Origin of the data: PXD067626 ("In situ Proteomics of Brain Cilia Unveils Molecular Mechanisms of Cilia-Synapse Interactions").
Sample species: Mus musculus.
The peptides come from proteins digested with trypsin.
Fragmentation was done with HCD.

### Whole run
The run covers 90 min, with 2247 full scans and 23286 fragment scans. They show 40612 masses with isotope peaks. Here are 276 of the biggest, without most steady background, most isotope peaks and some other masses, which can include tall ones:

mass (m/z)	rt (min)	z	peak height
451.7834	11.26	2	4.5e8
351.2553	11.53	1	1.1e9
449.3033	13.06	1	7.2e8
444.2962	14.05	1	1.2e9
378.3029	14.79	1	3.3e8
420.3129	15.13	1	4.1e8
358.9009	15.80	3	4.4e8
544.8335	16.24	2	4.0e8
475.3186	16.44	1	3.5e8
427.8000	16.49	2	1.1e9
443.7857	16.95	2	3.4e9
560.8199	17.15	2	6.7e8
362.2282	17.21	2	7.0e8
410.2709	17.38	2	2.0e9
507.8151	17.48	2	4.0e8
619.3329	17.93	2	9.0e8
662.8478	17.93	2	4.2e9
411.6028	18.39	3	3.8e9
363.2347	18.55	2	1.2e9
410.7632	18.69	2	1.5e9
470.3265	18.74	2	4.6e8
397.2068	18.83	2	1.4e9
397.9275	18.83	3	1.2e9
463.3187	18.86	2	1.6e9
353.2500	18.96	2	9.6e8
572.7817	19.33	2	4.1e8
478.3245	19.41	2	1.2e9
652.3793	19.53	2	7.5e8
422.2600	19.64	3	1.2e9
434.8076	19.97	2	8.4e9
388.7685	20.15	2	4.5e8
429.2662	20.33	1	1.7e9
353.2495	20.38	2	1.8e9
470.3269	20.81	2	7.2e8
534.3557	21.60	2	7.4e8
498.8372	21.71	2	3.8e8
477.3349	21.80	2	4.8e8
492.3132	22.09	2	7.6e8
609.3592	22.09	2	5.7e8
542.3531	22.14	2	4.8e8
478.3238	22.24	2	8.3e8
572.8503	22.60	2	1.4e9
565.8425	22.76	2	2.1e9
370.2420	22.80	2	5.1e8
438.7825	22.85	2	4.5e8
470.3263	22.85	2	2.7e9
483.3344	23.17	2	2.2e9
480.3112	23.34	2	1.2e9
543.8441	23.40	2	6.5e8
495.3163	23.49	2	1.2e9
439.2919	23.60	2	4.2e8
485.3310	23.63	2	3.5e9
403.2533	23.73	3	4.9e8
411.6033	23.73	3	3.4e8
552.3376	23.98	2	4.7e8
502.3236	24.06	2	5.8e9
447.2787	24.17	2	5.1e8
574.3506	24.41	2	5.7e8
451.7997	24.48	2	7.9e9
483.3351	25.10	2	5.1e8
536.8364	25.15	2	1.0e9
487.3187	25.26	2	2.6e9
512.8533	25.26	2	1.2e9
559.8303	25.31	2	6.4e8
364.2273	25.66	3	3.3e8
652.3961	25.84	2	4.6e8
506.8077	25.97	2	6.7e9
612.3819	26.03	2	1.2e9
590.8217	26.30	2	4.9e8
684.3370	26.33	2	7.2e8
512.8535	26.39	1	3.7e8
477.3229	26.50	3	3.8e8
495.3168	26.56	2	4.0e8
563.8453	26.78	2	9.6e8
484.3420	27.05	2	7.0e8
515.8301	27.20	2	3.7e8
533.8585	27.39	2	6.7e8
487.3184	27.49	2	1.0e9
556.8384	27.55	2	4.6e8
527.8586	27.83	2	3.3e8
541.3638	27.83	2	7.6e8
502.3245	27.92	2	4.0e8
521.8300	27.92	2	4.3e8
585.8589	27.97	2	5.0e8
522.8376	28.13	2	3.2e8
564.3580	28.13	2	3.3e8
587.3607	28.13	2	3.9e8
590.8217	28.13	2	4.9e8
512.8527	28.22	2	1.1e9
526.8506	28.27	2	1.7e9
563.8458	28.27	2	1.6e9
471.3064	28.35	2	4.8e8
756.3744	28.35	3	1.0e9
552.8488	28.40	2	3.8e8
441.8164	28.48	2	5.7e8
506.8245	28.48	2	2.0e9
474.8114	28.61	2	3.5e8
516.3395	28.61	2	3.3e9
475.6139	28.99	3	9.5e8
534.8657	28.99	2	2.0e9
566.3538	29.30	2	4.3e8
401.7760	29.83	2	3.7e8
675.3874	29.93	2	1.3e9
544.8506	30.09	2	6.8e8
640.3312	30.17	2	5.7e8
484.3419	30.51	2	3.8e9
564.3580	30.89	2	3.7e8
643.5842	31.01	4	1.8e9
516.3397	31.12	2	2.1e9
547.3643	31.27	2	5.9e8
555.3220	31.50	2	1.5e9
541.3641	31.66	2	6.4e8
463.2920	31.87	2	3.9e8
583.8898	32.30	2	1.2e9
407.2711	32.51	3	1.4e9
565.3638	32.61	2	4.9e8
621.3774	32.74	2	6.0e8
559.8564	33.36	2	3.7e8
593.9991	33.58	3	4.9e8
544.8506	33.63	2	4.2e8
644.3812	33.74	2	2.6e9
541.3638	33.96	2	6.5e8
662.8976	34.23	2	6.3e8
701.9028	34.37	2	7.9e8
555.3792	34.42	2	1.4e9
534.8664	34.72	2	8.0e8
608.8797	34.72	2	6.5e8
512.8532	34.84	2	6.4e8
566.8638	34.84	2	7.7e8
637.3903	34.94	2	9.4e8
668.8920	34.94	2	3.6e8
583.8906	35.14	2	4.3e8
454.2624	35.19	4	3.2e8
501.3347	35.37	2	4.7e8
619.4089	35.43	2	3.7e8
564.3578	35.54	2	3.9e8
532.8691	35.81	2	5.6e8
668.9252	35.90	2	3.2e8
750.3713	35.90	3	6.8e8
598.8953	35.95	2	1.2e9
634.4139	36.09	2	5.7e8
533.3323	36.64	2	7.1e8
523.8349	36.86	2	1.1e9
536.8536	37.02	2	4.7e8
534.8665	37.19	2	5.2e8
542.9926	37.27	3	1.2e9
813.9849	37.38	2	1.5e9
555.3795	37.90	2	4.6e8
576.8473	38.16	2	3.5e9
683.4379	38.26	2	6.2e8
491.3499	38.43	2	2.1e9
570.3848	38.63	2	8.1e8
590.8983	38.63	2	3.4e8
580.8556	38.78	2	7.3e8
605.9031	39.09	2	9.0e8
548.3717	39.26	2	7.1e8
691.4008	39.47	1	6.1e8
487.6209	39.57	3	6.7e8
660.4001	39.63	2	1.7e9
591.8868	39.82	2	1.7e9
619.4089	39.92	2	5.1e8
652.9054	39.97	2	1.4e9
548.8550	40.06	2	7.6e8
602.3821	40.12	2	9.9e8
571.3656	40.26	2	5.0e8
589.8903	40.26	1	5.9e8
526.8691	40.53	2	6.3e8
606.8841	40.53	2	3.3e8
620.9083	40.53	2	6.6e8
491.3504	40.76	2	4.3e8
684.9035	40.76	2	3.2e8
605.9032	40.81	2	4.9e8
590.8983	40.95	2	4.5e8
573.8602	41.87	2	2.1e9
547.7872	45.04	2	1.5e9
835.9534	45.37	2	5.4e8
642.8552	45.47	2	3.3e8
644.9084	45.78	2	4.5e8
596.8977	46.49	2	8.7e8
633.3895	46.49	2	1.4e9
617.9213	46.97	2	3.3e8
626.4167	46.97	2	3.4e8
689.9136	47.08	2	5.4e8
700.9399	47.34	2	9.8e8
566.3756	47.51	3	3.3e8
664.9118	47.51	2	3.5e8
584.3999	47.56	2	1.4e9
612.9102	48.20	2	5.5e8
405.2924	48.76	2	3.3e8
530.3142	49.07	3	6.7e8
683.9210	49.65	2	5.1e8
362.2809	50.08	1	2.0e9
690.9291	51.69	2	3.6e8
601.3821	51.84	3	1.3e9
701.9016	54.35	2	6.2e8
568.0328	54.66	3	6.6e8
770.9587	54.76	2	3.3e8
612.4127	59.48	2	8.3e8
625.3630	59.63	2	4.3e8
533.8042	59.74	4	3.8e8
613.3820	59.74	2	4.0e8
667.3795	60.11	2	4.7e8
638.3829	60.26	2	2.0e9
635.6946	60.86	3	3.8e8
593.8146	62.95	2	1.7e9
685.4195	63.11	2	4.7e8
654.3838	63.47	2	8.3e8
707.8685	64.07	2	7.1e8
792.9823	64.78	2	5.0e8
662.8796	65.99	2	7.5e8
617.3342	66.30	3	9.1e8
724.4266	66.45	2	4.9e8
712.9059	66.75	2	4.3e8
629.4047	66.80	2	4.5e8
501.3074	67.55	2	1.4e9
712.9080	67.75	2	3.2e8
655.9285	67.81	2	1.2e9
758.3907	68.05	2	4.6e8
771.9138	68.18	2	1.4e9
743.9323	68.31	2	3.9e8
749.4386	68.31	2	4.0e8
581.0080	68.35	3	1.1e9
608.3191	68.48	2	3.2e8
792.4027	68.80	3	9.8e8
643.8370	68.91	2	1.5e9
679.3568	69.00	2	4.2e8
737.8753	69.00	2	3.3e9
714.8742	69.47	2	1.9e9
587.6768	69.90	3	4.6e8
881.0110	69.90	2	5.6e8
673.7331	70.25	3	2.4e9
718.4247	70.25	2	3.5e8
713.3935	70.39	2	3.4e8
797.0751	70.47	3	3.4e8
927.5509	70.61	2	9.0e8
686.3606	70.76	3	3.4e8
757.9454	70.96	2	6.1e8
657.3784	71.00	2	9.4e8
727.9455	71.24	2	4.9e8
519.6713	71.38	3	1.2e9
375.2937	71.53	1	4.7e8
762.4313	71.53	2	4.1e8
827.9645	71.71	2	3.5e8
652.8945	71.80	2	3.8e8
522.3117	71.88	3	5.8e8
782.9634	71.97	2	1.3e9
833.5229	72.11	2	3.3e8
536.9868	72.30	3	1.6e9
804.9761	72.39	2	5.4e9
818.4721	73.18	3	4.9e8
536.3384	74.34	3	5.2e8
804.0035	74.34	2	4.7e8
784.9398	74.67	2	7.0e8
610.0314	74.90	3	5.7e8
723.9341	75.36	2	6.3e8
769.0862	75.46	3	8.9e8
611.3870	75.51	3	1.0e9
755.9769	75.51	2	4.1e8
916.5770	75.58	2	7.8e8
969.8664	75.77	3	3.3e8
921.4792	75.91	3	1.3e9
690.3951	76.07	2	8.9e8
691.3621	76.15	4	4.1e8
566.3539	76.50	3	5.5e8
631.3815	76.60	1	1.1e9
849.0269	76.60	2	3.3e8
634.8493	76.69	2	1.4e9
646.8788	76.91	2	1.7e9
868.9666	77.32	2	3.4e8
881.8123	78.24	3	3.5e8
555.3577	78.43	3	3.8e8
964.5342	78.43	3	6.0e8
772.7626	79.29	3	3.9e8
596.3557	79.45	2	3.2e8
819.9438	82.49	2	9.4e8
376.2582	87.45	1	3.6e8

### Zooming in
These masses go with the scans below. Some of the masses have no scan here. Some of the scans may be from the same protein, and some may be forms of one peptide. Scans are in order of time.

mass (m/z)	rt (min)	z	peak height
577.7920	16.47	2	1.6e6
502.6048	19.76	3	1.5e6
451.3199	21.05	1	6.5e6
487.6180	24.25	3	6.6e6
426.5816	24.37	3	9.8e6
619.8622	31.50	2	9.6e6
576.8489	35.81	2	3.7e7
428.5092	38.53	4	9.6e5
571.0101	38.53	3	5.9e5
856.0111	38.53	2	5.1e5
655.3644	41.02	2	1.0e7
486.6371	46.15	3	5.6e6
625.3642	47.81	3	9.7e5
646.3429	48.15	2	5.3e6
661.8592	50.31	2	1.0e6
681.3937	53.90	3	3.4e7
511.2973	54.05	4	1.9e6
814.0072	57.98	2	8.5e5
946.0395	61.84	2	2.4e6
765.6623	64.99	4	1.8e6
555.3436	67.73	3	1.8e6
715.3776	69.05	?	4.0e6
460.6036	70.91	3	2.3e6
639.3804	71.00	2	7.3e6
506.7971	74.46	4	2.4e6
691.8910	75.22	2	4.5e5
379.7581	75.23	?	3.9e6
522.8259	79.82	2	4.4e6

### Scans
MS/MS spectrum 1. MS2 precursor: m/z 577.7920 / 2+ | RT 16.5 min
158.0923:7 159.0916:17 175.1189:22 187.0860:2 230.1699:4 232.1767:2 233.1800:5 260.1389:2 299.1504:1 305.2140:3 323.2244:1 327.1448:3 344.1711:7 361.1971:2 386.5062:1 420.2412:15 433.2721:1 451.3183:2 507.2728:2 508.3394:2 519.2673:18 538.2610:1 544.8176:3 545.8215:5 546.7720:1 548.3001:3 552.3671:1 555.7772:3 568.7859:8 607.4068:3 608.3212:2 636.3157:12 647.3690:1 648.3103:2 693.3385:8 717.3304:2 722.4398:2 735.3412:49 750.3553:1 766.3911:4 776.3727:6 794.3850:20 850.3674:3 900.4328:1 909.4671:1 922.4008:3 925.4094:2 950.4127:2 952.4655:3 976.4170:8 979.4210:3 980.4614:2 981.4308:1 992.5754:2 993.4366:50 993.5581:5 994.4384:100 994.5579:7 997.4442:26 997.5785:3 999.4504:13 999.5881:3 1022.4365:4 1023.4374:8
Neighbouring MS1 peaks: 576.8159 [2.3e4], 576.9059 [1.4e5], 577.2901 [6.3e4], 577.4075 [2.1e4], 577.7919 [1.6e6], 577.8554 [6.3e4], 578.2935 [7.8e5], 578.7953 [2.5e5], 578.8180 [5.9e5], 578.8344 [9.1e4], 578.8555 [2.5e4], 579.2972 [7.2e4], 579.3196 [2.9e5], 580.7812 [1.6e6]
Peptide: (+304.21)-DSEGTWR
Confidence: high
From: Eukaryotic translation initiation factor 3 subunit A (Eif3a, P23116)
Fragment annotation: {"158.0923": "y1-17", "159.0916": "imm W", "175.1189": "y1", "260.1389": "y4^2+", "305.2140": "cleaved tag", "344.1711": "y2-17", "361.1971": "y2", "420.2412": "b1", "507.2728": "b2", "519.2673": "y4", "568.7859": "parent-18^2+", "608.3212": "a3", "636.3157": "b3", "648.3103": "y5", "693.3385": "b4", "717.3304": "y6-18", "735.3412": "y6", "766.3911": "a5", "776.3727": "b5-18", "794.3850": "b5", "952.4655": "a6", "980.4614": "b6"}

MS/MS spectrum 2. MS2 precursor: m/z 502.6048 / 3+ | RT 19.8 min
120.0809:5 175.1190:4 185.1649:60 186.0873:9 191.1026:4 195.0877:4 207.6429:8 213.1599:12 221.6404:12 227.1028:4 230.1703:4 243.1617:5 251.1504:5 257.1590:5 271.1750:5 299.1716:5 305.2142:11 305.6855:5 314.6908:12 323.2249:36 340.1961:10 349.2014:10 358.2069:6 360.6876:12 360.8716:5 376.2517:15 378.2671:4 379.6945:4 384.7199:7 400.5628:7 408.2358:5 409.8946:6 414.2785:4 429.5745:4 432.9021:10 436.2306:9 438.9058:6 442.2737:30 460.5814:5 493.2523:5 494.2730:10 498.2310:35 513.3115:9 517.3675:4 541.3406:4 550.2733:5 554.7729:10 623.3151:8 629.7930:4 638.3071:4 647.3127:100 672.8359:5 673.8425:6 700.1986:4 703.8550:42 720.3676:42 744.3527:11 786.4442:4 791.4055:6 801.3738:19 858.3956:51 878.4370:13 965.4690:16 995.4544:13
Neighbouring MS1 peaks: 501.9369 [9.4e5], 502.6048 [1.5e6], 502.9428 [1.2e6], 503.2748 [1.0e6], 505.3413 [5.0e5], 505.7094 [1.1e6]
Peptide: (+304.21)-HVSSAPEFATR
Confidence: high
From: Mitochondrial nicotinamide adenine dinucleotide transporter SLC25A51 (Slc25a51, Q5HZI9)
Fragment annotation: {"120.0809": "imm F", "175.1190": "y1", "221.6404": "b1^2+", "271.1750": "b2^2+", "305.2142": "cleaved tag", "305.6855": "b3-18^2+", "314.6908": "b3^2+", "349.2014": "b4-18^2+", "358.2069": "b4^2+", "360.6876": "y6^2+", "384.7199": "b5-18^2+", "414.2785": "a1", "442.2737": "b1", "494.2730": "y4", "541.3406": "b2", "623.3151": "y5", "720.3676": "y6", "786.4442": "b5", "791.4055": "y7", "878.4370": "y8", "965.4690": "y9"}

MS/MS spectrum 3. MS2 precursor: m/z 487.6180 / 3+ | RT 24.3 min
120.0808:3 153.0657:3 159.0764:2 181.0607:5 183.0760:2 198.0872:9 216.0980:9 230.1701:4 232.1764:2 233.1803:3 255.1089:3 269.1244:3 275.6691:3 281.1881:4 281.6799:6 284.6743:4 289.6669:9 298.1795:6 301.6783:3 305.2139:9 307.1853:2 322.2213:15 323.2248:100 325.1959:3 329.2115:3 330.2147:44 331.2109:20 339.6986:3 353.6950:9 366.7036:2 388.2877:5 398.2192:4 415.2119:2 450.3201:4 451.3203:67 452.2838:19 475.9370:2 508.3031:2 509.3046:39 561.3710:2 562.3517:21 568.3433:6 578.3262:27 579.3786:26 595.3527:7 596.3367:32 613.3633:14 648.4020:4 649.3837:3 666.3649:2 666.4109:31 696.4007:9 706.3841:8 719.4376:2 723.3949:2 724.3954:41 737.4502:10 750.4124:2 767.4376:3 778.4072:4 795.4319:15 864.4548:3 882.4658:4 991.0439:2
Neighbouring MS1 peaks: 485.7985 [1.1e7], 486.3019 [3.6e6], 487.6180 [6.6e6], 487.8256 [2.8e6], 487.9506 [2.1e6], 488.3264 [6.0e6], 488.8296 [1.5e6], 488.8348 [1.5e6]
Peptide: (+304.21)-FGSQASQK(+304.21)
Confidence: high
From: ADP-ribosylation factor GTPase-activating protein 1 (Arfgap1, Q9EPJ9)
Fragment annotation: {"120.0808": "imm F", "159.0764": "internal-AS", "198.0872": "internal-SQ-18", "216.0980": "internal-SQ", "281.6799": "y2-17^2+", "305.2139": "cleaved tag", "325.1959": "y3-17^2+", "451.3203": "y1", "452.2838": "b1", "509.3046": "b2", "561.3710": "y2-18", "562.3517": "y2-17", "568.3433": "a3", "578.3262": "b3-18", "579.3786": "y2", "596.3367": "b3", "648.4020": "y3-18", "649.3837": "y3-17", "666.4109": "y3", "696.4007": "a4", "706.3841": "b4-18", "719.4376": "y4-18", "724.3954": "b4", "737.4502": "y4", "767.4376": "a5", "778.4072": "b5-17", "795.4319": "b5", "864.4548": "b6-18", "882.4658": "b6"}

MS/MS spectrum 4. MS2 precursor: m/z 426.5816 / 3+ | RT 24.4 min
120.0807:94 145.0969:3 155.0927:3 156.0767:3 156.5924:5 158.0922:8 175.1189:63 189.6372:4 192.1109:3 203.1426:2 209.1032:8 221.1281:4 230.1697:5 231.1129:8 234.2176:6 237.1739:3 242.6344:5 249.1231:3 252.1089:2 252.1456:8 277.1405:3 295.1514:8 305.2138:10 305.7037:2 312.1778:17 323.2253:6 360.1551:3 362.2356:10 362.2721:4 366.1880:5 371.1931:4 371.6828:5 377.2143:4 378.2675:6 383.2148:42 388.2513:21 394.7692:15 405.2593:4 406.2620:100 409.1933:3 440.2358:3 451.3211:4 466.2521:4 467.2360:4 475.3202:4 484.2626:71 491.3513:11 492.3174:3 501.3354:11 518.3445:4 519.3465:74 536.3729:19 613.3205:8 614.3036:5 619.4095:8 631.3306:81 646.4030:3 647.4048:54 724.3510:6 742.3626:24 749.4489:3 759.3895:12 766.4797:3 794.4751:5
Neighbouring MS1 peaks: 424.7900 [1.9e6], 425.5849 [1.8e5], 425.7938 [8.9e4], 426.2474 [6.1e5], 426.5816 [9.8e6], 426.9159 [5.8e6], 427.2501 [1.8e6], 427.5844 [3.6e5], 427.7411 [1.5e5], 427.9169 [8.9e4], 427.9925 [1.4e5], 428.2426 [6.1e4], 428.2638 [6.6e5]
Peptide: (+304.21)-TLQFTAHR
Confidence: high
From: ADP-ribosylation factor GTPase-activating protein 1 (Arfgap1, Q9EPJ9)
Fragment annotation: {"120.0807": "imm F", "156.5924": "y2^2+", "158.0922": "y1-17", "175.1189": "y1", "192.1109": "y3^2+", "209.1032": "internal-AH", "221.1281": "internal-FT-28", "231.1129": "internal-FT-18", "242.6344": "y4^2+", "249.1231": "internal-FT", "295.1514": "y2-17", "305.2138": "cleaved tag", "312.1778": "y2", "366.1880": "y3-17", "371.1931": "y6-18^2+", "371.6828": "y6-17^2+", "378.2675": "a1", "383.2148": "y3", "406.2620": "b1", "466.2521": "y4-18", "467.2360": "y4-17", "484.2626": "y4", "491.3513": "a2", "501.3354": "b2-18", "519.3465": "b2", "613.3205": "y5-18", "614.3036": "y5-17", "619.4095": "a3", "631.3306": "y5", "647.4048": "b3", "742.3626": "y6-17", "759.3895": "y6", "766.4797": "a4", "794.4751": "b4"}

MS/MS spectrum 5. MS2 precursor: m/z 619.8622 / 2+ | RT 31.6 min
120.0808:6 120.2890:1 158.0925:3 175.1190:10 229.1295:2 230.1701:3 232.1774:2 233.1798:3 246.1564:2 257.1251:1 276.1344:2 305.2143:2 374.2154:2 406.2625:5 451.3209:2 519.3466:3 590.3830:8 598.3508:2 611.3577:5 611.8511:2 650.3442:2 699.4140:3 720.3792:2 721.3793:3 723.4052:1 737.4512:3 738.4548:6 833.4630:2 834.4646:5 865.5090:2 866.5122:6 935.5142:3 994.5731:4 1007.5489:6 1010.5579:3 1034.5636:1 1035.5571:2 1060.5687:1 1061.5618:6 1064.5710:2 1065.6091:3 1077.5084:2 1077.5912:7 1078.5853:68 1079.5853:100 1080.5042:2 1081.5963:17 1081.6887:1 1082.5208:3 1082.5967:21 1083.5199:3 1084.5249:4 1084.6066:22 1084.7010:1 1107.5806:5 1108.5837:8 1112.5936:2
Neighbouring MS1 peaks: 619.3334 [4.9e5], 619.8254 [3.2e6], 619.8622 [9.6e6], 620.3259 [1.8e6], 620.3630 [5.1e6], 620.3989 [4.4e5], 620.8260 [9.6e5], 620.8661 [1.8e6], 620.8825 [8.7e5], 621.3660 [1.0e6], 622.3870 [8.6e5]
Peptide: (+304.21)-TLAFQQAR
Confidence: fairly high
From: Phosphatidylinositol 4-kinase alpha (Pi4ka, E9Q3L2)
Fragment annotation: {"120.0808": "imm F", "158.0925": "y1-17", "175.1190": "y1", "229.1295": "y2-17", "246.1564": "y2", "305.2143": "cleaved tag", "374.2154": "y3", "406.2625": "b1", "519.3466": "b2", "590.3830": "b3", "720.3792": "y6", "737.4512": "b4", "833.4630": "y7", "865.5090": "b5"}

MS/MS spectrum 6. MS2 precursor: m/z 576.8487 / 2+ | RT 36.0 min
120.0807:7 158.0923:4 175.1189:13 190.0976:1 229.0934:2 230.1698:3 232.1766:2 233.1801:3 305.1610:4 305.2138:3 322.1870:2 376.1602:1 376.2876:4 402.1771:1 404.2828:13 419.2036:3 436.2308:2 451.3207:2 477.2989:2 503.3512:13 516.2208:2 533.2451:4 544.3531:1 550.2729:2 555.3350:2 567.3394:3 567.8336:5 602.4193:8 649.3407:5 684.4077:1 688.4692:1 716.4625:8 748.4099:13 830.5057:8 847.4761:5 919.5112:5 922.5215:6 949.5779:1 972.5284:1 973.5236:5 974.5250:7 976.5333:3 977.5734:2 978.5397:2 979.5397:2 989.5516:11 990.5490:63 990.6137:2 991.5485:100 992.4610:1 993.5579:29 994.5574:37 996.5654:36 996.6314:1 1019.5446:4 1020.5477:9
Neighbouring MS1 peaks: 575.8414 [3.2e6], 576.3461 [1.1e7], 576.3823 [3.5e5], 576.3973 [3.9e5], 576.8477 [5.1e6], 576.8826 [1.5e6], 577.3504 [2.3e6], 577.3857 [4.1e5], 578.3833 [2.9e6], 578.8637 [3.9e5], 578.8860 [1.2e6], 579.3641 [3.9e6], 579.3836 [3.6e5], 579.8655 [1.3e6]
Peptide: (+304.21)-VVVNNFR isolated at M+1
Confidence: high
From: Melanoma-associated antigen E1 (Magee1, Q6PCZ4)
Fragment annotation: {"120.0807": "imm F", "158.0923": "y1-17", "175.1189": "y1", "305.1610": "y2-17", "305.2138": "cleaved tag", "322.1870": "y2", "376.1602": "internal-NNF", "376.2876": "a1", "404.2828": "b1", "419.2036": "y3-17", "436.2308": "y3", "503.3512": "b2", "533.2451": "y4-17", "550.2729": "y4", "567.3394": "parent-18^2+", "567.8336": "parent-17^2+", "602.4193": "b3", "649.3407": "y5", "688.4692": "a4", "716.4625": "b4", "748.4099": "y6", "830.5057": "b5", "949.5779": "a6", "977.5734": "b6"}

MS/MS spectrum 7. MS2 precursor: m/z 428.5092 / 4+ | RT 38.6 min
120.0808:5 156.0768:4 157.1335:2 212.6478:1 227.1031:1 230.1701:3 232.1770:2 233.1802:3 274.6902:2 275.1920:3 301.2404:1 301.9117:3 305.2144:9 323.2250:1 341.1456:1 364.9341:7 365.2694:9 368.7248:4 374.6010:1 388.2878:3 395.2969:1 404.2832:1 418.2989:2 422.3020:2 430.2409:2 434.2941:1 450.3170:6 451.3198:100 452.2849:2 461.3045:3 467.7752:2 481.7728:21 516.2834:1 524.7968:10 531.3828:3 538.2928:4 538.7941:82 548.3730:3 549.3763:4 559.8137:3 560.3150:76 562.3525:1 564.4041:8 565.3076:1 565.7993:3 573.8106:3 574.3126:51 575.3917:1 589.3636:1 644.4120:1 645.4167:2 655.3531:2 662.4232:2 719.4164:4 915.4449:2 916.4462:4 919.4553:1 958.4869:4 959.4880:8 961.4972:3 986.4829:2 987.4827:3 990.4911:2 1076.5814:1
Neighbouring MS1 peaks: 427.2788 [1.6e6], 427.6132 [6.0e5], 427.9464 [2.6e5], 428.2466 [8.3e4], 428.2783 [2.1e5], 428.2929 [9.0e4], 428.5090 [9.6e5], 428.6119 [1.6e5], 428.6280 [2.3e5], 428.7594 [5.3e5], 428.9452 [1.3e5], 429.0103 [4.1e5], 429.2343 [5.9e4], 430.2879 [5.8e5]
Peptide: (+304.21)-FQRPENALK(+304.21)
Confidence: high
From: Eukaryotic translation initiation factor 3 subunit A (Eif3a, P23116)
Fragment annotation: {"120.0808": "imm F", "227.1031": "internal-PE", "305.2144": "cleaved tag", "341.1456": "internal-PEN", "368.7248": "b3^2+", "434.2941": "y1-17", "451.3198": "y1", "452.2849": "b1", "481.7728": "b5^2+", "538.7941": "b6^2+", "564.4041": "y2", "565.3076": "b7-18^2+", "565.7993": "b7-17^2+", "574.3126": "b7^2+", "719.4164": "b3-17", "1076.5814": "b6"}

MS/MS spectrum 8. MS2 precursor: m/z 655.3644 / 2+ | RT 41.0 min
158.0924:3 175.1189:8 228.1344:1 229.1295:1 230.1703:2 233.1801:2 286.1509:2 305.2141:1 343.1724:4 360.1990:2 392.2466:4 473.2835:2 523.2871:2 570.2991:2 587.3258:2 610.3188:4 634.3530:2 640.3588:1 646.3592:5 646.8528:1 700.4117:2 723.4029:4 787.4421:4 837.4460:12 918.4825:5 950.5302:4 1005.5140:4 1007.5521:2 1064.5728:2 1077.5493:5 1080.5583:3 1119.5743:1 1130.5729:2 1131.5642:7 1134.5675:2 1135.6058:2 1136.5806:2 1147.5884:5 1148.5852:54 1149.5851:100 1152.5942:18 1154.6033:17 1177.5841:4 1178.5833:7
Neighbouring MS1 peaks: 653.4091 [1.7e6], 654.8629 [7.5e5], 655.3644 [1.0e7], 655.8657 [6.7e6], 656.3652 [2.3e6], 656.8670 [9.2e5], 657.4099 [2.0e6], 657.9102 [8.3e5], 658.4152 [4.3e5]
Peptide: (+304.21)-SMSLNIGGAR
Confidence: high
From: Phosphatidylinositol 4-kinase alpha (Pi4ka, E9Q3L2)
Fragment annotation: {"158.0924": "y1-17", "175.1189": "y1", "228.1344": "internal-IGG", "229.1295": "y2-17", "286.1509": "y3-17", "305.2141": "cleaved tag", "343.1724": "y4-17", "360.1990": "y4", "392.2466": "b1", "473.2835": "y5", "523.2871": "b2", "570.2991": "y6-17", "587.3258": "y6", "610.3188": "b3", "646.3592": "parent-18^2+", "646.8528": "parent-17^2+", "700.4117": "y7", "723.4029": "b4", "787.4421": "y8", "837.4460": "b5", "918.4825": "y9", "950.5302": "b6", "1007.5521": "b7", "1064.5728": "b8", "1135.6058": "b9"}

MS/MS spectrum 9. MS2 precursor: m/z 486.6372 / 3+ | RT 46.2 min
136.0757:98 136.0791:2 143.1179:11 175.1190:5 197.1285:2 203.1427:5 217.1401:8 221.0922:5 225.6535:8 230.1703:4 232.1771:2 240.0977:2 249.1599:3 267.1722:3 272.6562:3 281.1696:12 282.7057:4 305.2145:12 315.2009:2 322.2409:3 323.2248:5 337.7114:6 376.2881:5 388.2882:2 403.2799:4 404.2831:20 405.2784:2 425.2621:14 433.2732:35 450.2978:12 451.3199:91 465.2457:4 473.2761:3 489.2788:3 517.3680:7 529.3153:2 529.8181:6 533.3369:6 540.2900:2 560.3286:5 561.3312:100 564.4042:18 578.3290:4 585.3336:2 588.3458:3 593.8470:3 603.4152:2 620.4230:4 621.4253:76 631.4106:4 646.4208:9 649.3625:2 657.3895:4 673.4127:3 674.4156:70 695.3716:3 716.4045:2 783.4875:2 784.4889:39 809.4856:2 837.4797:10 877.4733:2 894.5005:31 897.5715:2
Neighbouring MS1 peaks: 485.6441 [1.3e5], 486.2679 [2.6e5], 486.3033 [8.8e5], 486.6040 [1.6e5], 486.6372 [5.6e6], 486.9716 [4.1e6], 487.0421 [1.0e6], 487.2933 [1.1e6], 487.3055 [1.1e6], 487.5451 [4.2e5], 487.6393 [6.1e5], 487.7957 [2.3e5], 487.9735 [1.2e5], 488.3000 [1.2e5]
Peptide: (+304.21)-QQLYGIK(+304.21)
Confidence: high
From: Mitochondrial nicotinamide adenine dinucleotide transporter SLC25A51 (Slc25a51, Q5HZI9)
Fragment annotation: {"136.0757": "imm Y", "221.0922": "internal-YG", "282.7057": "y2^2+", "305.2145": "cleaved tag", "405.2784": "a1", "433.2732": "b1", "451.3199": "y1", "533.3369": "a2", "561.3312": "b2", "564.4042": "y2", "603.4152": "y3-18", "621.4253": "y3", "646.4208": "a3", "657.3895": "b3-17", "674.4156": "b3", "784.4889": "y4", "809.4856": "a4", "837.4797": "b4", "877.4733": "b5-17", "894.5005": "b5", "897.5715": "y5"}

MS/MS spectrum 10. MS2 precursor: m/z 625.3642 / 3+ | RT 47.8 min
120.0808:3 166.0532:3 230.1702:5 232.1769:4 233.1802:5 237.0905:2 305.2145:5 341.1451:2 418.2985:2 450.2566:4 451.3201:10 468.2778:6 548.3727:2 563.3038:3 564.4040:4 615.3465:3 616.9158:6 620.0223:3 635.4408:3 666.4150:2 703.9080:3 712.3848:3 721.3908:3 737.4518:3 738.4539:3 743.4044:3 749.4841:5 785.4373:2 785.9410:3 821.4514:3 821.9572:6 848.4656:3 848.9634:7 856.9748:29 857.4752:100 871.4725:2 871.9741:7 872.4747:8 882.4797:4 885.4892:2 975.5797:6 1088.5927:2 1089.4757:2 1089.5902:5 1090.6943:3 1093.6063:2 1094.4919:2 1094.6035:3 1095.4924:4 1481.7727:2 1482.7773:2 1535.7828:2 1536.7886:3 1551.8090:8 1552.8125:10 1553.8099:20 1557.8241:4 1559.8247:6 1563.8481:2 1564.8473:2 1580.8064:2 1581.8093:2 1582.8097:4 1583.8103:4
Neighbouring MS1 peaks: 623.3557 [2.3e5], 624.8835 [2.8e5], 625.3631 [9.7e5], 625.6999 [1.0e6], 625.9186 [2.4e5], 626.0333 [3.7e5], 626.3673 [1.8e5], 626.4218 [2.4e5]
Against scan 7, the neutral mass is about 163.06 Da heavier. Shared peaks include that scan's y1 and y2. Moved by the same mass, divided by the ion's charge: that scan's b1 to 615.3465 (b2 here), b3^2+ to 450.2566 (b4^2+ here), b5^2+ to 563.3038 (b6^2+ here).
Peptide: (+304.21)-YFQRPENALK(+304.21)
Confidence: high
From: Eukaryotic translation initiation factor 3 subunit A (Eif3a, P23116)
Fragment annotation: {"120.0808": "imm F", "305.2145": "cleaved tag", "450.2566": "b4^2+", "451.3201": "y1", "468.2778": "b1", "563.3038": "b6^2+", "564.4040": "y2", "615.3465": "b2", "635.4408": "y3", "703.9080": "y9^2+", "712.3848": "b9^2+", "743.4044": "b3", "749.4841": "y4", "882.4797": "b4-17", "975.5797": "y6"}

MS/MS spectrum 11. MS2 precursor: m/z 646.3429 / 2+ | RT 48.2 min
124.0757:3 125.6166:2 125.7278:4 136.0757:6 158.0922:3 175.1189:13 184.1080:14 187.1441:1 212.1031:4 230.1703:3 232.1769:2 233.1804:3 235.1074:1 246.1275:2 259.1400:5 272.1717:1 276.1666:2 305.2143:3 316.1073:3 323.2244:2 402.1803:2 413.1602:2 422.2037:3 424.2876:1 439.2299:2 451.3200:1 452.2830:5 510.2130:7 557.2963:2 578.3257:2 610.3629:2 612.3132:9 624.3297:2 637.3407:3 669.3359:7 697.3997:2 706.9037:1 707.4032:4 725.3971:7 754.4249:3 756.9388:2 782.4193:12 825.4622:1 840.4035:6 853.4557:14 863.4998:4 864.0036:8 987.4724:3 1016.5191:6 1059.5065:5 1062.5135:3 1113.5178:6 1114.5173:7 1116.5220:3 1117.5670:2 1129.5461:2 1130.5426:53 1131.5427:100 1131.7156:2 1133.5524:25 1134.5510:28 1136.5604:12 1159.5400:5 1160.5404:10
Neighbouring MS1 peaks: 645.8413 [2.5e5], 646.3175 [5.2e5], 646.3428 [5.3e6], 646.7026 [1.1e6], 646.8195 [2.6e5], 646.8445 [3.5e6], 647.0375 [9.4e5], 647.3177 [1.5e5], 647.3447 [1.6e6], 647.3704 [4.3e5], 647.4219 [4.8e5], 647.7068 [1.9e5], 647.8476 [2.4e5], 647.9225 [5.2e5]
Peptide: (+304.21)-FC(+57.02)LQYTR
Confidence: high
From: Eukaryotic translation initiation factor 3 subunit A (Eif3a, P23116)
Fragment annotation: {"136.0757": "imm Y", "158.0922": "y1-17", "175.1189": "y1", "259.1400": "y2-17", "276.1666": "y2", "305.2143": "cleaved tag", "422.2037": "y3-17", "424.2876": "a1", "439.2299": "y3", "452.2830": "b1", "612.3132": "b2", "637.3407": "parent-18^2+", "697.3997": "a3", "725.3971": "b3", "825.4622": "a4", "840.4035": "y6", "853.4557": "b4", "1016.5191": "b5", "1117.5670": "b6"}

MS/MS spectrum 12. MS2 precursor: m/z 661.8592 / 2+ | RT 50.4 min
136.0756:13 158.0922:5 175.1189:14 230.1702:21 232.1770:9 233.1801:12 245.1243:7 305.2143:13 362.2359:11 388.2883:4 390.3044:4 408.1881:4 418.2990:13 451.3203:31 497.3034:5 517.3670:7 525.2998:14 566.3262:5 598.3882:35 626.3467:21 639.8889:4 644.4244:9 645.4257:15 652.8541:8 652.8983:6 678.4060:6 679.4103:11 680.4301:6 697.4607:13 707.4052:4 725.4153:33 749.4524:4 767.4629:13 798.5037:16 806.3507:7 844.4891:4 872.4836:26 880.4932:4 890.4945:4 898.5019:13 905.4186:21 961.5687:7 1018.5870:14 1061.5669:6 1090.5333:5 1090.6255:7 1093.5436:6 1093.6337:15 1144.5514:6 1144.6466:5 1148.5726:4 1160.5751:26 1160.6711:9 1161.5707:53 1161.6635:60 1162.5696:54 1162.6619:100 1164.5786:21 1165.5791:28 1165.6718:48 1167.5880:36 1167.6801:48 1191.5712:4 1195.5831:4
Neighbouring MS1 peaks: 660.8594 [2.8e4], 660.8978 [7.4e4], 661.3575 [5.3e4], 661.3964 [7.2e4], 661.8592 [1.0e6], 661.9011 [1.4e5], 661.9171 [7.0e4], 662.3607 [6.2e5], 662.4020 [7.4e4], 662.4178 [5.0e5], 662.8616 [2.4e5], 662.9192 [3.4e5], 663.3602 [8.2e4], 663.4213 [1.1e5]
Peptide: (+304.21)-IVYSMYSR
Confidence: fairly high
From: Protein C-mannosyl-transferase DPY19L1 (Dpy19l1, A6X919)
Fragment annotation: {"136.0756": "imm Y", "158.0922": "y1-17", "175.1189": "y1", "245.1243": "y2-17", "305.2143": "cleaved tag", "390.3044": "a1", "408.1881": "y3-17", "418.2990": "b1", "517.3670": "b2", "652.8541": "parent-18^2+", "680.4301": "b3", "749.4524": "b4-18", "767.4629": "b4", "806.3507": "y6", "880.4932": "b5-18", "898.5019": "b5", "905.4186": "y7", "1061.5669": "b6"}

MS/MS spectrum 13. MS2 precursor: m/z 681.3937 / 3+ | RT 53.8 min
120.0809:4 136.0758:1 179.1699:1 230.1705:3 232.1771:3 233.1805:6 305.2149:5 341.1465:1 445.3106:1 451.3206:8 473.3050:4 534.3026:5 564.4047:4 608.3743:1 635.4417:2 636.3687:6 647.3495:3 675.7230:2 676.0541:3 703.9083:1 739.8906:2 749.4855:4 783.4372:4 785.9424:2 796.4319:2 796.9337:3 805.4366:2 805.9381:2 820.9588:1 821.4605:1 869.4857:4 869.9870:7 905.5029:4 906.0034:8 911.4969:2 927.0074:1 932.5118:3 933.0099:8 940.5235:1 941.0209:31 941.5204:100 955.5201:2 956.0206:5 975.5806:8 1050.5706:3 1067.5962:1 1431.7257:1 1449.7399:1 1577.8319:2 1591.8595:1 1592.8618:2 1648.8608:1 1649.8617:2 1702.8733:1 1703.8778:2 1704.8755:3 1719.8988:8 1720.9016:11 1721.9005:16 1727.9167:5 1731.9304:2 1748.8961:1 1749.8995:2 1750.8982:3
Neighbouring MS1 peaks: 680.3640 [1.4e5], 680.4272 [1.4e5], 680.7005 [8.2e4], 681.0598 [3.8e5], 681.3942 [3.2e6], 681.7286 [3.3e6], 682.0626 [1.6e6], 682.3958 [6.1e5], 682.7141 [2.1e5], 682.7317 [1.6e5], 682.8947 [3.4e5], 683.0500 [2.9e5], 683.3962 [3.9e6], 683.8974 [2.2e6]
Against scan 10, the neutral mass is about 168.09 Da heavier. Recurring here: that scan's y1, y2, y3, y4, y6 and y9^2+. Shifted by that mass, divided by the ion's charge: that scan's b1 to 636.3687 (b3 here), b2 to 783.4372 (b4 here), b3 to 911.4969 (b5 here), b4^2+ to 534.3026 (b6^2+ here), b6^2+ to 647.3495 (b8^2+ here).
Peptide: (+304.21)-PAYFQRPENALK(+304.21)
Confidence: high
From: Eukaryotic translation initiation factor 3 subunit A (Eif3a, P23116)
Fragment annotation: {"120.0809": "imm F", "136.0758": "imm Y", "305.2149": "cleaved tag", "341.1465": "internal-PEN", "445.3106": "a2", "451.3206": "y1", "473.3050": "b2", "534.3026": "b6^2+", "564.4047": "y2", "608.3743": "a3", "635.4417": "y3", "636.3687": "b3", "647.3495": "b8^2+", "675.7230": "parent-17^3+", "676.0541": "parent-17^3+ isotope", "703.9083": "y9^2+", "739.8906": "b10^2+", "749.4855": "y4", "783.4372": "b4", "796.4319": "b11^2+", "796.9337": "b11^2+ isotope", "820.9588": "y11^2+", "821.4605": "y11^2+ isotope", "911.4969": "b5", "975.5806": "y6", "1050.5706": "b6-17", "1067.5962": "b6", "1591.8595": "b11", "1592.8618": "b11 isotope"}

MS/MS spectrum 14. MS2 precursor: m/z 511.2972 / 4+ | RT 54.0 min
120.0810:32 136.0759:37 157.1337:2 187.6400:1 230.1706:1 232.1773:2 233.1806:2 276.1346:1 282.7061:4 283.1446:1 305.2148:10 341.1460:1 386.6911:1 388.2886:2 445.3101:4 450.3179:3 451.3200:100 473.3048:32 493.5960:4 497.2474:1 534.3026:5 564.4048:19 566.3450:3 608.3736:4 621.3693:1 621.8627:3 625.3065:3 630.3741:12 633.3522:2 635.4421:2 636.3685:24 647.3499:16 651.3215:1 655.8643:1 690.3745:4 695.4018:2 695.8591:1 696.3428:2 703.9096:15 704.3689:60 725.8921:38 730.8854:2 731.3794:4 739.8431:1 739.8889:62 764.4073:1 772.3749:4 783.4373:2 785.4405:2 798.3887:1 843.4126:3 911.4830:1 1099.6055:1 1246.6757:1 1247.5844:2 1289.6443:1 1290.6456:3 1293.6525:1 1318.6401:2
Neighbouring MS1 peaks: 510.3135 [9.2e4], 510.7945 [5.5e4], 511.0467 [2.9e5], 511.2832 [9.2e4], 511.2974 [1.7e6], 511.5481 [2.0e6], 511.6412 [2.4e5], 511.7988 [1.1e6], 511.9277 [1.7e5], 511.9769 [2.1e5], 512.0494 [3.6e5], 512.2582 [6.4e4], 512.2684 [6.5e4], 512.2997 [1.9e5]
Same neutral mass as scan 13, in a different charge state and at about the same time. The peaks in common include that scan's b4, b6^2+, b8^2+, b10^2+, y1, y2, y3 and y9^2+.
Peptide: (+304.21)-PAYFQRPENALK(+304.21)
Confidence: high
From: Eukaryotic translation initiation factor 3 subunit A (Eif3a, P23116)
Fragment annotation: {"120.0810": "imm F", "136.0759": "imm Y", "276.1346": "internal-FQ", "282.7061": "y2^2+", "305.2148": "cleaved tag", "341.1460": "internal-PEN", "445.3101": "a2", "451.3200": "y1", "473.3048": "b2", "497.2474": "internal-RPEN", "534.3026": "b6^2+", "564.4048": "y2", "566.3450": "y7^2+", "608.3736": "a3", "621.3693": "y8-18^2+", "621.8627": "y8-17^2+", "630.3741": "y8^2+", "635.4421": "y3", "636.3685": "b3", "647.3499": "b8^2+", "695.4018": "y9-17^2+", "695.8591": "b9-17^2+", "703.9096": "y9^2+", "704.3689": "b9^2+", "730.8854": "b10-18^2+", "731.3794": "b10-17^2+", "739.8889": "b10^2+", "783.4373": "b4", "785.4405": "y10^2+"}

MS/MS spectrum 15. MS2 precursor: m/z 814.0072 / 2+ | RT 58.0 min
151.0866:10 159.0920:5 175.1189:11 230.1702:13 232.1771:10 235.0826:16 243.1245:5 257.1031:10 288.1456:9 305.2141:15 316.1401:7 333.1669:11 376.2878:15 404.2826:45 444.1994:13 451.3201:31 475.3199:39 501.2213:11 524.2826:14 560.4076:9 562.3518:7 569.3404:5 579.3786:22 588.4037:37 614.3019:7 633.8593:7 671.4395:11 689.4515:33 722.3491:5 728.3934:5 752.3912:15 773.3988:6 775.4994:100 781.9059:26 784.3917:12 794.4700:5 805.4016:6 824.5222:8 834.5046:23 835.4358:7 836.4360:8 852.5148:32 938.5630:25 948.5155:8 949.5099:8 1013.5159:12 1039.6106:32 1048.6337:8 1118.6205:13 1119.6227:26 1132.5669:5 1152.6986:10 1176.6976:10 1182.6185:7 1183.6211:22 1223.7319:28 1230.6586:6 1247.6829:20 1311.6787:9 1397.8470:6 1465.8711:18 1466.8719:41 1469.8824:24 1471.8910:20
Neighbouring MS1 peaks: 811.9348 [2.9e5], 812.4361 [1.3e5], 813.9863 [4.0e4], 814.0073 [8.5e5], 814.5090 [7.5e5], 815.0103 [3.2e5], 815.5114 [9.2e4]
Peptide: (+304.21)-VAITYPVQK(+304.21)
Confidence: high
From: Mitochondrial nicotinamide adenine dinucleotide transporter SLC25A51 (Slc25a51, Q5HZI9)
Fragment annotation: {"305.2141": "cleaved tag", "376.2878": "a1", "404.2826": "b1", "451.3201": "y1", "475.3199": "b2", "560.4076": "a3", "562.3518": "y2-17", "579.3786": "y2", "588.4037": "b3", "671.4395": "b4-18", "689.4515": "b4", "775.4994": "y4", "824.5222": "a5", "834.5046": "b5-18", "852.5148": "b5", "938.5630": "y5", "1039.6106": "y6", "1048.6337": "b7", "1152.6986": "y7", "1176.6976": "b8", "1223.7319": "y8"}

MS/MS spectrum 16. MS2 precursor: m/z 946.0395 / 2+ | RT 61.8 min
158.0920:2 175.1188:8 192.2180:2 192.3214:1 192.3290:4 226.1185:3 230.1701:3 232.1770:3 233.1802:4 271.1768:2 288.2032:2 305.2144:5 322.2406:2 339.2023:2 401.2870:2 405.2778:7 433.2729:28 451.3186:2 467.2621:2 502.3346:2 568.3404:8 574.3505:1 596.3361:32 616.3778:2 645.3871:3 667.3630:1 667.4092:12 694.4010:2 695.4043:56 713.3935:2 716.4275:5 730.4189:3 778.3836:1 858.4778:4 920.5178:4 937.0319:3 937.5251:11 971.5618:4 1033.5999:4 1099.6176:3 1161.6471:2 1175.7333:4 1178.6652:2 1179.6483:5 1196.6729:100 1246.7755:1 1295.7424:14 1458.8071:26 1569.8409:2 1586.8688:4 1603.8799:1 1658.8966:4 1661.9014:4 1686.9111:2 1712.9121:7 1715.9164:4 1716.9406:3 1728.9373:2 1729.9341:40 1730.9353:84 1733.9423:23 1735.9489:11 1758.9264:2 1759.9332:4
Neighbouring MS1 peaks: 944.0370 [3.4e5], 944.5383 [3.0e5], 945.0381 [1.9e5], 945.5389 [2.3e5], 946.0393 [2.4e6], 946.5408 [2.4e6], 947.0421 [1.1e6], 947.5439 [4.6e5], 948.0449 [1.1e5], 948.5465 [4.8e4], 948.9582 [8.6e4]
Peptide: (+304.21)-QYVPQLQNNTILR
Confidence: high
From: Eukaryotic translation initiation factor 3 subunit A (Eif3a, P23116)
Fragment annotation: {"158.0920": "y1-17", "175.1188": "y1", "226.1185": "internal-PQ", "271.1768": "y2-17", "288.2032": "y2", "305.2144": "cleaved tag", "339.2023": "internal-PQL", "401.2870": "y3", "405.2778": "a1", "433.2729": "b1", "467.2621": "internal-PQLQ", "502.3346": "y4", "568.3404": "a2", "596.3361": "b2", "616.3778": "y5", "667.4092": "a3", "695.4043": "b3", "713.3935": "y6-17", "730.4189": "y6", "858.4778": "y7", "920.5178": "b5", "937.0319": "parent-18^2+", "937.5251": "parent-17^2+", "971.5618": "y8", "1033.5999": "b6", "1099.6176": "y9", "1178.6652": "y10-18", "1179.6483": "y10-17", "1196.6729": "y10", "1295.7424": "y11", "1458.8071": "y12", "1603.8799": "b11"}

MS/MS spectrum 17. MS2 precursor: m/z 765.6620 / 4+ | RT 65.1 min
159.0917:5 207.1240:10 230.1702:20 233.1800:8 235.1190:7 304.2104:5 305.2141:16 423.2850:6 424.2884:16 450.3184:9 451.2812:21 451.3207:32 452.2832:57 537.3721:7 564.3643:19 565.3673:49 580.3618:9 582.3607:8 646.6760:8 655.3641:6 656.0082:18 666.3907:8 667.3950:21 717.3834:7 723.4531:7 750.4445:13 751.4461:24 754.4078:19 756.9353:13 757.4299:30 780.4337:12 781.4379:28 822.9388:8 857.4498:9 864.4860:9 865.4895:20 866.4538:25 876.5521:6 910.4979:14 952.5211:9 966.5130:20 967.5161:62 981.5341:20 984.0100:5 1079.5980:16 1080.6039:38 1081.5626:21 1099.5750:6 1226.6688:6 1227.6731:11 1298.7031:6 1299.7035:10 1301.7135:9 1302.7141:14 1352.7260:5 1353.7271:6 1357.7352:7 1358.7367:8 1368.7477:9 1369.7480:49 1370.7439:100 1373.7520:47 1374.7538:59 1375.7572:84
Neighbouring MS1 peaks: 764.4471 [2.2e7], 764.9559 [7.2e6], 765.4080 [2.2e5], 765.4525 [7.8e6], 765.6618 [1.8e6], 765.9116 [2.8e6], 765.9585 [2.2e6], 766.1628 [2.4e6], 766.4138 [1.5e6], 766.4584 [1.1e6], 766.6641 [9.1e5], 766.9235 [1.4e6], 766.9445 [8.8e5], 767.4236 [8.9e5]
Peptide: (+304.21)-RPPMLTSSNQDLSPHIAGVGDMK(+304.21)
Confidence: fairly high
From: Mitochondrial nicotinamide adenine dinucleotide transporter SLC25A51 (Slc25a51, Q5HZI9)
Fragment annotation: {"305.2141": "cleaved tag", "451.3207": "y1", "582.3607": "y2", "656.0082": "b15^3+", "717.3834": "b17^3+", "754.4078": "y4", "822.9388": "b12^2+", "857.4498": "b13-18^2+", "866.4538": "b13^2+", "910.4979": "y6", "981.5341": "y7"}
Further peaks fit a co-eluting peptide: (+304.21)-FIWNSEK(+304.21) (2+), giving b2 565.3673, y2 580.3618, y3 667.3950, b3 751.4461, y4 781.4379, b4 865.4895, b5 952.5211, y5 967.5161, y6 1080.6039, b6 1081.5626

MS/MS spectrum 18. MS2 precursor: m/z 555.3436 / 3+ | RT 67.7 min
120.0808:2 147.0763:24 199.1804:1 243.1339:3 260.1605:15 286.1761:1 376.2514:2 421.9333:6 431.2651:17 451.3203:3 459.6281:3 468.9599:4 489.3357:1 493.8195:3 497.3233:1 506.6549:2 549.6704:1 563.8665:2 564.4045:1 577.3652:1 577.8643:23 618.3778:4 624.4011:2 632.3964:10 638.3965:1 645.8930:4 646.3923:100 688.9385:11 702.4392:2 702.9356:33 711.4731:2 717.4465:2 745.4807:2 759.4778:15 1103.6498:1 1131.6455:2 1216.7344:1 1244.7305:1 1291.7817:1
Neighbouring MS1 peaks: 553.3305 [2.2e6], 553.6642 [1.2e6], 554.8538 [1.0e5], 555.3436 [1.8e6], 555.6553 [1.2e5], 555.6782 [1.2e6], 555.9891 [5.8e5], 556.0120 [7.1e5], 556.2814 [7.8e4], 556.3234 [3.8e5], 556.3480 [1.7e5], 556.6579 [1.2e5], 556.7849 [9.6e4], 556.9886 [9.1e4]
Peptide: (+304.21)-ALEVIRPAHILQ
Confidence: high
From: Eukaryotic translation initiation factor 3 subunit A (Eif3a, P23116)
Fragment annotation: {"147.0763": "y1", "243.1339": "y2-17", "260.1605": "y2", "376.2514": "b1", "489.3357": "b2", "493.8195": "b6^2+", "549.6704": "parent-17^3+", "577.8643": "b8^2+", "618.3778": "b3", "646.3923": "b9^2+", "702.9356": "b10^2+", "717.4465": "b4", "759.4778": "b11^2+", "1291.7817": "b9"}

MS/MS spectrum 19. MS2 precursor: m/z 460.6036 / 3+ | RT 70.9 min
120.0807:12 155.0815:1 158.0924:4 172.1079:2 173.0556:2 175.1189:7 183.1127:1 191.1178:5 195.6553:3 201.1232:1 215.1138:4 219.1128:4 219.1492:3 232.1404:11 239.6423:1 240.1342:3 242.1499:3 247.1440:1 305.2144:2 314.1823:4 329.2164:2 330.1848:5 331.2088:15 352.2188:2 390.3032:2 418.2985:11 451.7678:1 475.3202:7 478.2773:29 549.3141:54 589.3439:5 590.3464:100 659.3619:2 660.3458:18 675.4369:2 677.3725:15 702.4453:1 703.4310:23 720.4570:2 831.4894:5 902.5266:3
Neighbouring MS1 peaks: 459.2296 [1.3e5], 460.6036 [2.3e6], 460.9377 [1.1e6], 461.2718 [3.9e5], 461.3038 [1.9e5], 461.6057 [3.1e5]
Peptide: (+304.21)-IGDLQAFVGR
Confidence: high
From: Amino acid transporter heavy chain SLC3A2 (Slc3a2, P10852)
Fragment annotation: {"120.0807": "imm F", "158.0924": "y1-17", "173.0556": "internal-GD", "175.1189": "y1", "191.1178": "internal-AF-28", "215.1138": "y2-17", "219.1128": "internal-AF", "219.1492": "internal-FV-28", "232.1404": "y2", "239.6423": "y4^2+", "242.1499": "internal-LQ", "247.1440": "internal-FV", "305.2144": "cleaved tag", "314.1823": "y3-17", "331.2088": "y3", "390.3032": "a1", "418.2985": "b1", "475.3202": "b2", "478.2773": "y4", "549.3141": "y5", "590.3464": "b3", "660.3458": "y6-17", "675.4369": "a4", "677.3725": "y6", "703.4310": "b4", "831.4894": "b5", "902.5266": "b6"}

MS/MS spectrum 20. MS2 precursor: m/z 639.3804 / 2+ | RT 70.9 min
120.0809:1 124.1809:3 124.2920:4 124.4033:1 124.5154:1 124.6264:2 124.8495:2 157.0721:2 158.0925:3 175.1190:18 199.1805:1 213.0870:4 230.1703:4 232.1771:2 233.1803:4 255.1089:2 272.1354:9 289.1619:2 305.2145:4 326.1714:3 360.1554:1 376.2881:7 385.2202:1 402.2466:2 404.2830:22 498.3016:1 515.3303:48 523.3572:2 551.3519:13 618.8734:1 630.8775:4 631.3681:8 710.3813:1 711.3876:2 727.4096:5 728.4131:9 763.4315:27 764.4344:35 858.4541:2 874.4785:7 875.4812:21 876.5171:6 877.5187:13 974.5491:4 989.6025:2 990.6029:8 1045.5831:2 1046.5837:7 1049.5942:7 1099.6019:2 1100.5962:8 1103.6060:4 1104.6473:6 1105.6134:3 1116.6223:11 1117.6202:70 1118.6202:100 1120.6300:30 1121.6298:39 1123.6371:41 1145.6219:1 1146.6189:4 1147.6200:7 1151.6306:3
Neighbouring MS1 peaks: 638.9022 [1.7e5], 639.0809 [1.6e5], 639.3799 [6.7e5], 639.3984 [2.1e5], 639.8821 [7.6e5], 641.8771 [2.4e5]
Peptide: (+304.21)-VFPDLLNR
Confidence: high
From: Melanoma-associated antigen E1 (Magee1, Q6PCZ4)
Fragment annotation: {"120.0809": "imm F", "158.0925": "y1-17", "175.1190": "y1", "272.1354": "y2-17", "289.1619": "y2", "305.2145": "cleaved tag", "326.1714": "internal-PDL", "360.1554": "internal-FPD", "376.2881": "a1", "385.2202": "y3-17", "402.2466": "y3", "404.2830": "b1", "498.3016": "y4-17", "515.3303": "y4", "523.3572": "a2", "551.3519": "b2", "710.3813": "y6-17", "727.4096": "y6", "763.4315": "b4", "874.4785": "y7", "876.5171": "b5", "989.6025": "b6"}

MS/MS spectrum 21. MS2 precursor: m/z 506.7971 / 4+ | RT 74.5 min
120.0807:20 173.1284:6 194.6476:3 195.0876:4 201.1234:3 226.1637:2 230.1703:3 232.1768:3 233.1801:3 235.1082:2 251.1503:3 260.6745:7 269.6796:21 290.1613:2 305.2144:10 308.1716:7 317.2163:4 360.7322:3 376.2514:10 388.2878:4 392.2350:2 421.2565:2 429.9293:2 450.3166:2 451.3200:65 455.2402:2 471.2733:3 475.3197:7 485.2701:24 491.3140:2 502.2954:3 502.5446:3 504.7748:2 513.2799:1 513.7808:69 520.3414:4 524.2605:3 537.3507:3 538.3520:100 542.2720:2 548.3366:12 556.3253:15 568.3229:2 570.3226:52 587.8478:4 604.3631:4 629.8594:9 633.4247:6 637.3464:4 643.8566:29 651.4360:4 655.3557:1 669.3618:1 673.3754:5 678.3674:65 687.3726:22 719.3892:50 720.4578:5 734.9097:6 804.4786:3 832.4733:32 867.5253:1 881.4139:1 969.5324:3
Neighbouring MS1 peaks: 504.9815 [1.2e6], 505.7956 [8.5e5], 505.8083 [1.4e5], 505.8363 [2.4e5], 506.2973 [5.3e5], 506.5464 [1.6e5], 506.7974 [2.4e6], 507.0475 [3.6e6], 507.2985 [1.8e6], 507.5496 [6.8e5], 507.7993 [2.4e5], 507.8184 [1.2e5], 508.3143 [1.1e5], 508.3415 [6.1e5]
Peptide: (+304.21)-AVEDIHGLFSLSK(+304.21)
Confidence: high
From: Eukaryotic translation initiation factor 3 subunit A (Eif3a, P23116)
Fragment annotation: {"120.0807": "imm F", "173.1284": "internal-SL-28", "195.0876": "internal-HG", "201.1234": "internal-SL", "226.1637": "y1^2+", "235.1082": "internal-FS", "251.1503": "internal-IH", "260.6745": "y2-18^2+", "269.6796": "y2^2+", "305.2144": "cleaved tag", "308.1716": "internal-IHG", "317.2163": "y3-18^2+", "360.7322": "y4-18^2+", "376.2514": "b1", "421.2565": "internal-IHGL", "451.3200": "y1", "455.2402": "internal-HGLF", "475.3197": "b2", "485.2701": "b6^2+", "502.2954": "parent-18^4+", "502.5446": "parent-17^4+", "504.7748": "b7-18^2+", "513.7808": "b7^2+", "520.3414": "y2-18", "538.3520": "y2", "570.3226": "b8^2+", "587.8478": "y8-18^2+", "604.3631": "b3", "633.4247": "y3-18", "643.8566": "b9^2+", "651.4360": "y3", "678.3674": "b10-18^2+", "687.3726": "b10^2+", "719.3892": "b4", "720.4578": "y4-18", "734.9097": "b11-18^2+", "804.4786": "a5", "832.4733": "b5", "867.5253": "y5-18", "969.5324": "b6"}

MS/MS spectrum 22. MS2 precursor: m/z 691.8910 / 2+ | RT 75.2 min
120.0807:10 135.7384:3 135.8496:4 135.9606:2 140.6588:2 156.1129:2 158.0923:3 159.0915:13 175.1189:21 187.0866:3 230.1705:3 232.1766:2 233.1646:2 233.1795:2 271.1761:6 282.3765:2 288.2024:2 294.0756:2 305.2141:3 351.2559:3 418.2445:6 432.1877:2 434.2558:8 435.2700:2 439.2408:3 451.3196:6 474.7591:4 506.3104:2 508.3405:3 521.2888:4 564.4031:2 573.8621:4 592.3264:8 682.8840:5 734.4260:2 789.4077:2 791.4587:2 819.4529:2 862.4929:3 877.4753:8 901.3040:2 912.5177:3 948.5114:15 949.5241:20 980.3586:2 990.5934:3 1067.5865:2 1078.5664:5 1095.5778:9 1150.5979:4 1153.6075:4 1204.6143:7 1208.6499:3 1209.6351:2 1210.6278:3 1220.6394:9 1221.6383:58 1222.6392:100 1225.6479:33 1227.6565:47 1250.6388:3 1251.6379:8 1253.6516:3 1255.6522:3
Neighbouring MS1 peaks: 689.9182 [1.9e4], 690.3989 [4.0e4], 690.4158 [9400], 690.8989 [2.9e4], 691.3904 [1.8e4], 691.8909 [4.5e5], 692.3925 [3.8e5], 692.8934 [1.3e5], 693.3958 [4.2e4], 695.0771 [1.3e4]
Peptide: (+304.21)-ESAVWAFLR
Confidence: high
From: Melanoma-associated antigen E1 (Magee1, Q6PCZ4)
Fragment annotation: {"120.0807": "imm F", "158.0923": "y1-17", "159.0915": "imm W", "175.1189": "y1", "271.1761": "y2-17", "288.2024": "y2", "305.2141": "cleaved tag", "418.2445": "y3-17", "434.2558": "b1", "435.2700": "y3", "506.3104": "y4", "521.2888": "b2", "592.3264": "b3", "682.8840": "parent-18^2+", "791.4587": "y6", "862.4929": "y7", "877.4753": "b5", "948.5114": "b6", "949.5241": "y8", "1067.5865": "a7", "1095.5778": "b7"}

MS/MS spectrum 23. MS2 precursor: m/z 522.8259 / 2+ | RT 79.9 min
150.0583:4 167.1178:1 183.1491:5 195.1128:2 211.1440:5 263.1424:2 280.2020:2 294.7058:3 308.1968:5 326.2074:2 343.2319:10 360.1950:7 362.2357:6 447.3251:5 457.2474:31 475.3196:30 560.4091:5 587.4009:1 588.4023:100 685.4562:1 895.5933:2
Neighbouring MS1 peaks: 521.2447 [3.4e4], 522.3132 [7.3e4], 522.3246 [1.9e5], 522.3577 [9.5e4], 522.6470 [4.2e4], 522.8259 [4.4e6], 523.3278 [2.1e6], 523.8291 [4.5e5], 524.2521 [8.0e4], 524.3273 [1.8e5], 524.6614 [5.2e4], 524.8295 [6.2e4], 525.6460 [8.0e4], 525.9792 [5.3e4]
Peptide: (+304.21)-GILPPLM
Confidence: high
From: Mitochondrial nicotinamide adenine dinucleotide transporter SLC25A51 (Slc25a51, Q5HZI9)
Fragment annotation: {"150.0583": "y1", "167.1178": "internal-PP-28", "183.1491": "internal-LP-28", "195.1128": "internal-PP", "211.1440": "internal-LP", "263.1424": "y2", "308.1968": "internal-LPP", "360.1950": "y3", "362.2357": "b1", "447.3251": "a2", "457.2474": "y4", "475.3196": "b2", "560.4091": "a3", "588.4023": "b3", "685.4562": "b4", "895.5933": "b6"}

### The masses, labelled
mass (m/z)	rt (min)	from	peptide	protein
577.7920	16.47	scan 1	(+304.21)-DSEGTWR	Eif3a
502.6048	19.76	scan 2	(+304.21)-HVSSAPEFATR	Slc25a51
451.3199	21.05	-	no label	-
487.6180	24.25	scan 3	(+304.21)-FGSQASQK(+304.21)	Arfgap1
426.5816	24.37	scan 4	(+304.21)-TLQFTAHR	Arfgap1
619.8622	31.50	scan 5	(+304.21)-TLAFQQAR	Pi4ka
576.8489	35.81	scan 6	(+304.21)-VVVNNFR isolated at M+1	Magee1
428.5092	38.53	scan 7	(+304.21)-FQRPENALK(+304.21)	Eif3a
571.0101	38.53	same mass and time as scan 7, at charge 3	(+304.21)-FQRPENALK(+304.21)	Eif3a
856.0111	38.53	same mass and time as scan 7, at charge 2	(+304.21)-FQRPENALK(+304.21)	Eif3a
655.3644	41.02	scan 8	(+304.21)-SMSLNIGGAR	Pi4ka
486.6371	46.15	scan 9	(+304.21)-QQLYGIK(+304.21)	Slc25a51
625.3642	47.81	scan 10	(+304.21)-YFQRPENALK(+304.21)	Eif3a
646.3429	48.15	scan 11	(+304.21)-FC(+57.02)LQYTR	Eif3a
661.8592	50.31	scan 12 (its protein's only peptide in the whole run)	(+304.21)-IVYSMYSR	Dpy19l1 (rests on one peptide)
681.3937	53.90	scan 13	(+304.21)-PAYFQRPENALK(+304.21)	Eif3a
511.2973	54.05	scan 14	(+304.21)-PAYFQRPENALK(+304.21)	Eif3a
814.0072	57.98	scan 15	(+304.21)-VAITYPVQK(+304.21)	Slc25a51
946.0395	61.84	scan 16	(+304.21)-QYVPQLQNNTILR	Eif3a
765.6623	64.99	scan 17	(+304.21)-RPPMLTSSNQDLSPHIAGVGDMK(+304.21)	Slc25a51
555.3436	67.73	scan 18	(+304.21)-ALEVIRPAHILQ	Eif3a
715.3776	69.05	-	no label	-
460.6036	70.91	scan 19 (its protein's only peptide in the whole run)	(+304.21)-IGDLQAFVGR	Slc3a2 (rests on one peptide)
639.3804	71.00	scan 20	(+304.21)-VFPDLLNR	Magee1
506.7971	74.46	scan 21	(+304.21)-AVEDIHGLFSLSK(+304.21)	Eif3a
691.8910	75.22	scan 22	(+304.21)-ESAVWAFLR	Magee1
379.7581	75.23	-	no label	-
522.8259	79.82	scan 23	(+304.21)-GILPPLM	Slc25a51

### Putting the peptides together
- Scans 1, 7, 10, 11, 13, 14, 16, 18 and 21: 8 peptides of Eukaryotic translation initiation factor 3 subunit A (Eif3a, P23116). These scans cover residues 2-13, 184-190, 252-264, 426-438, 533-544 and 894-900 of its 1344 residues.
- Scans 2, 9, 15, 17 and 23: 5 peptides of Mitochondrial nicotinamide adenine dinucleotide transporter SLC25A51 (Slc25a51, Q5HZI9). These scans cover residues 10-32, 45-53, 58-64, 83-89 and 112-122 of its 298 residues.
- Scans 3 and 4: 2 peptides of ADP-ribosylation factor GTPase-activating protein 1 (Arfgap1, Q9EPJ9). These scans cover residues 141-148 and 232-239 of its 414 residues.
- Scans 5 and 8: 2 peptides of Phosphatidylinositol 4-kinase alpha (Pi4ka, E9Q3L2). These scans cover residues 1330-1339 and 1932-1939 of its 2105 residues.
- Scans 6, 20 and 22: 3 peptides of Melanoma-associated antigen E1 (Magee1, Q6PCZ4). These scans cover residues 666-672, 743-750 and 815-823 of its 918 residues.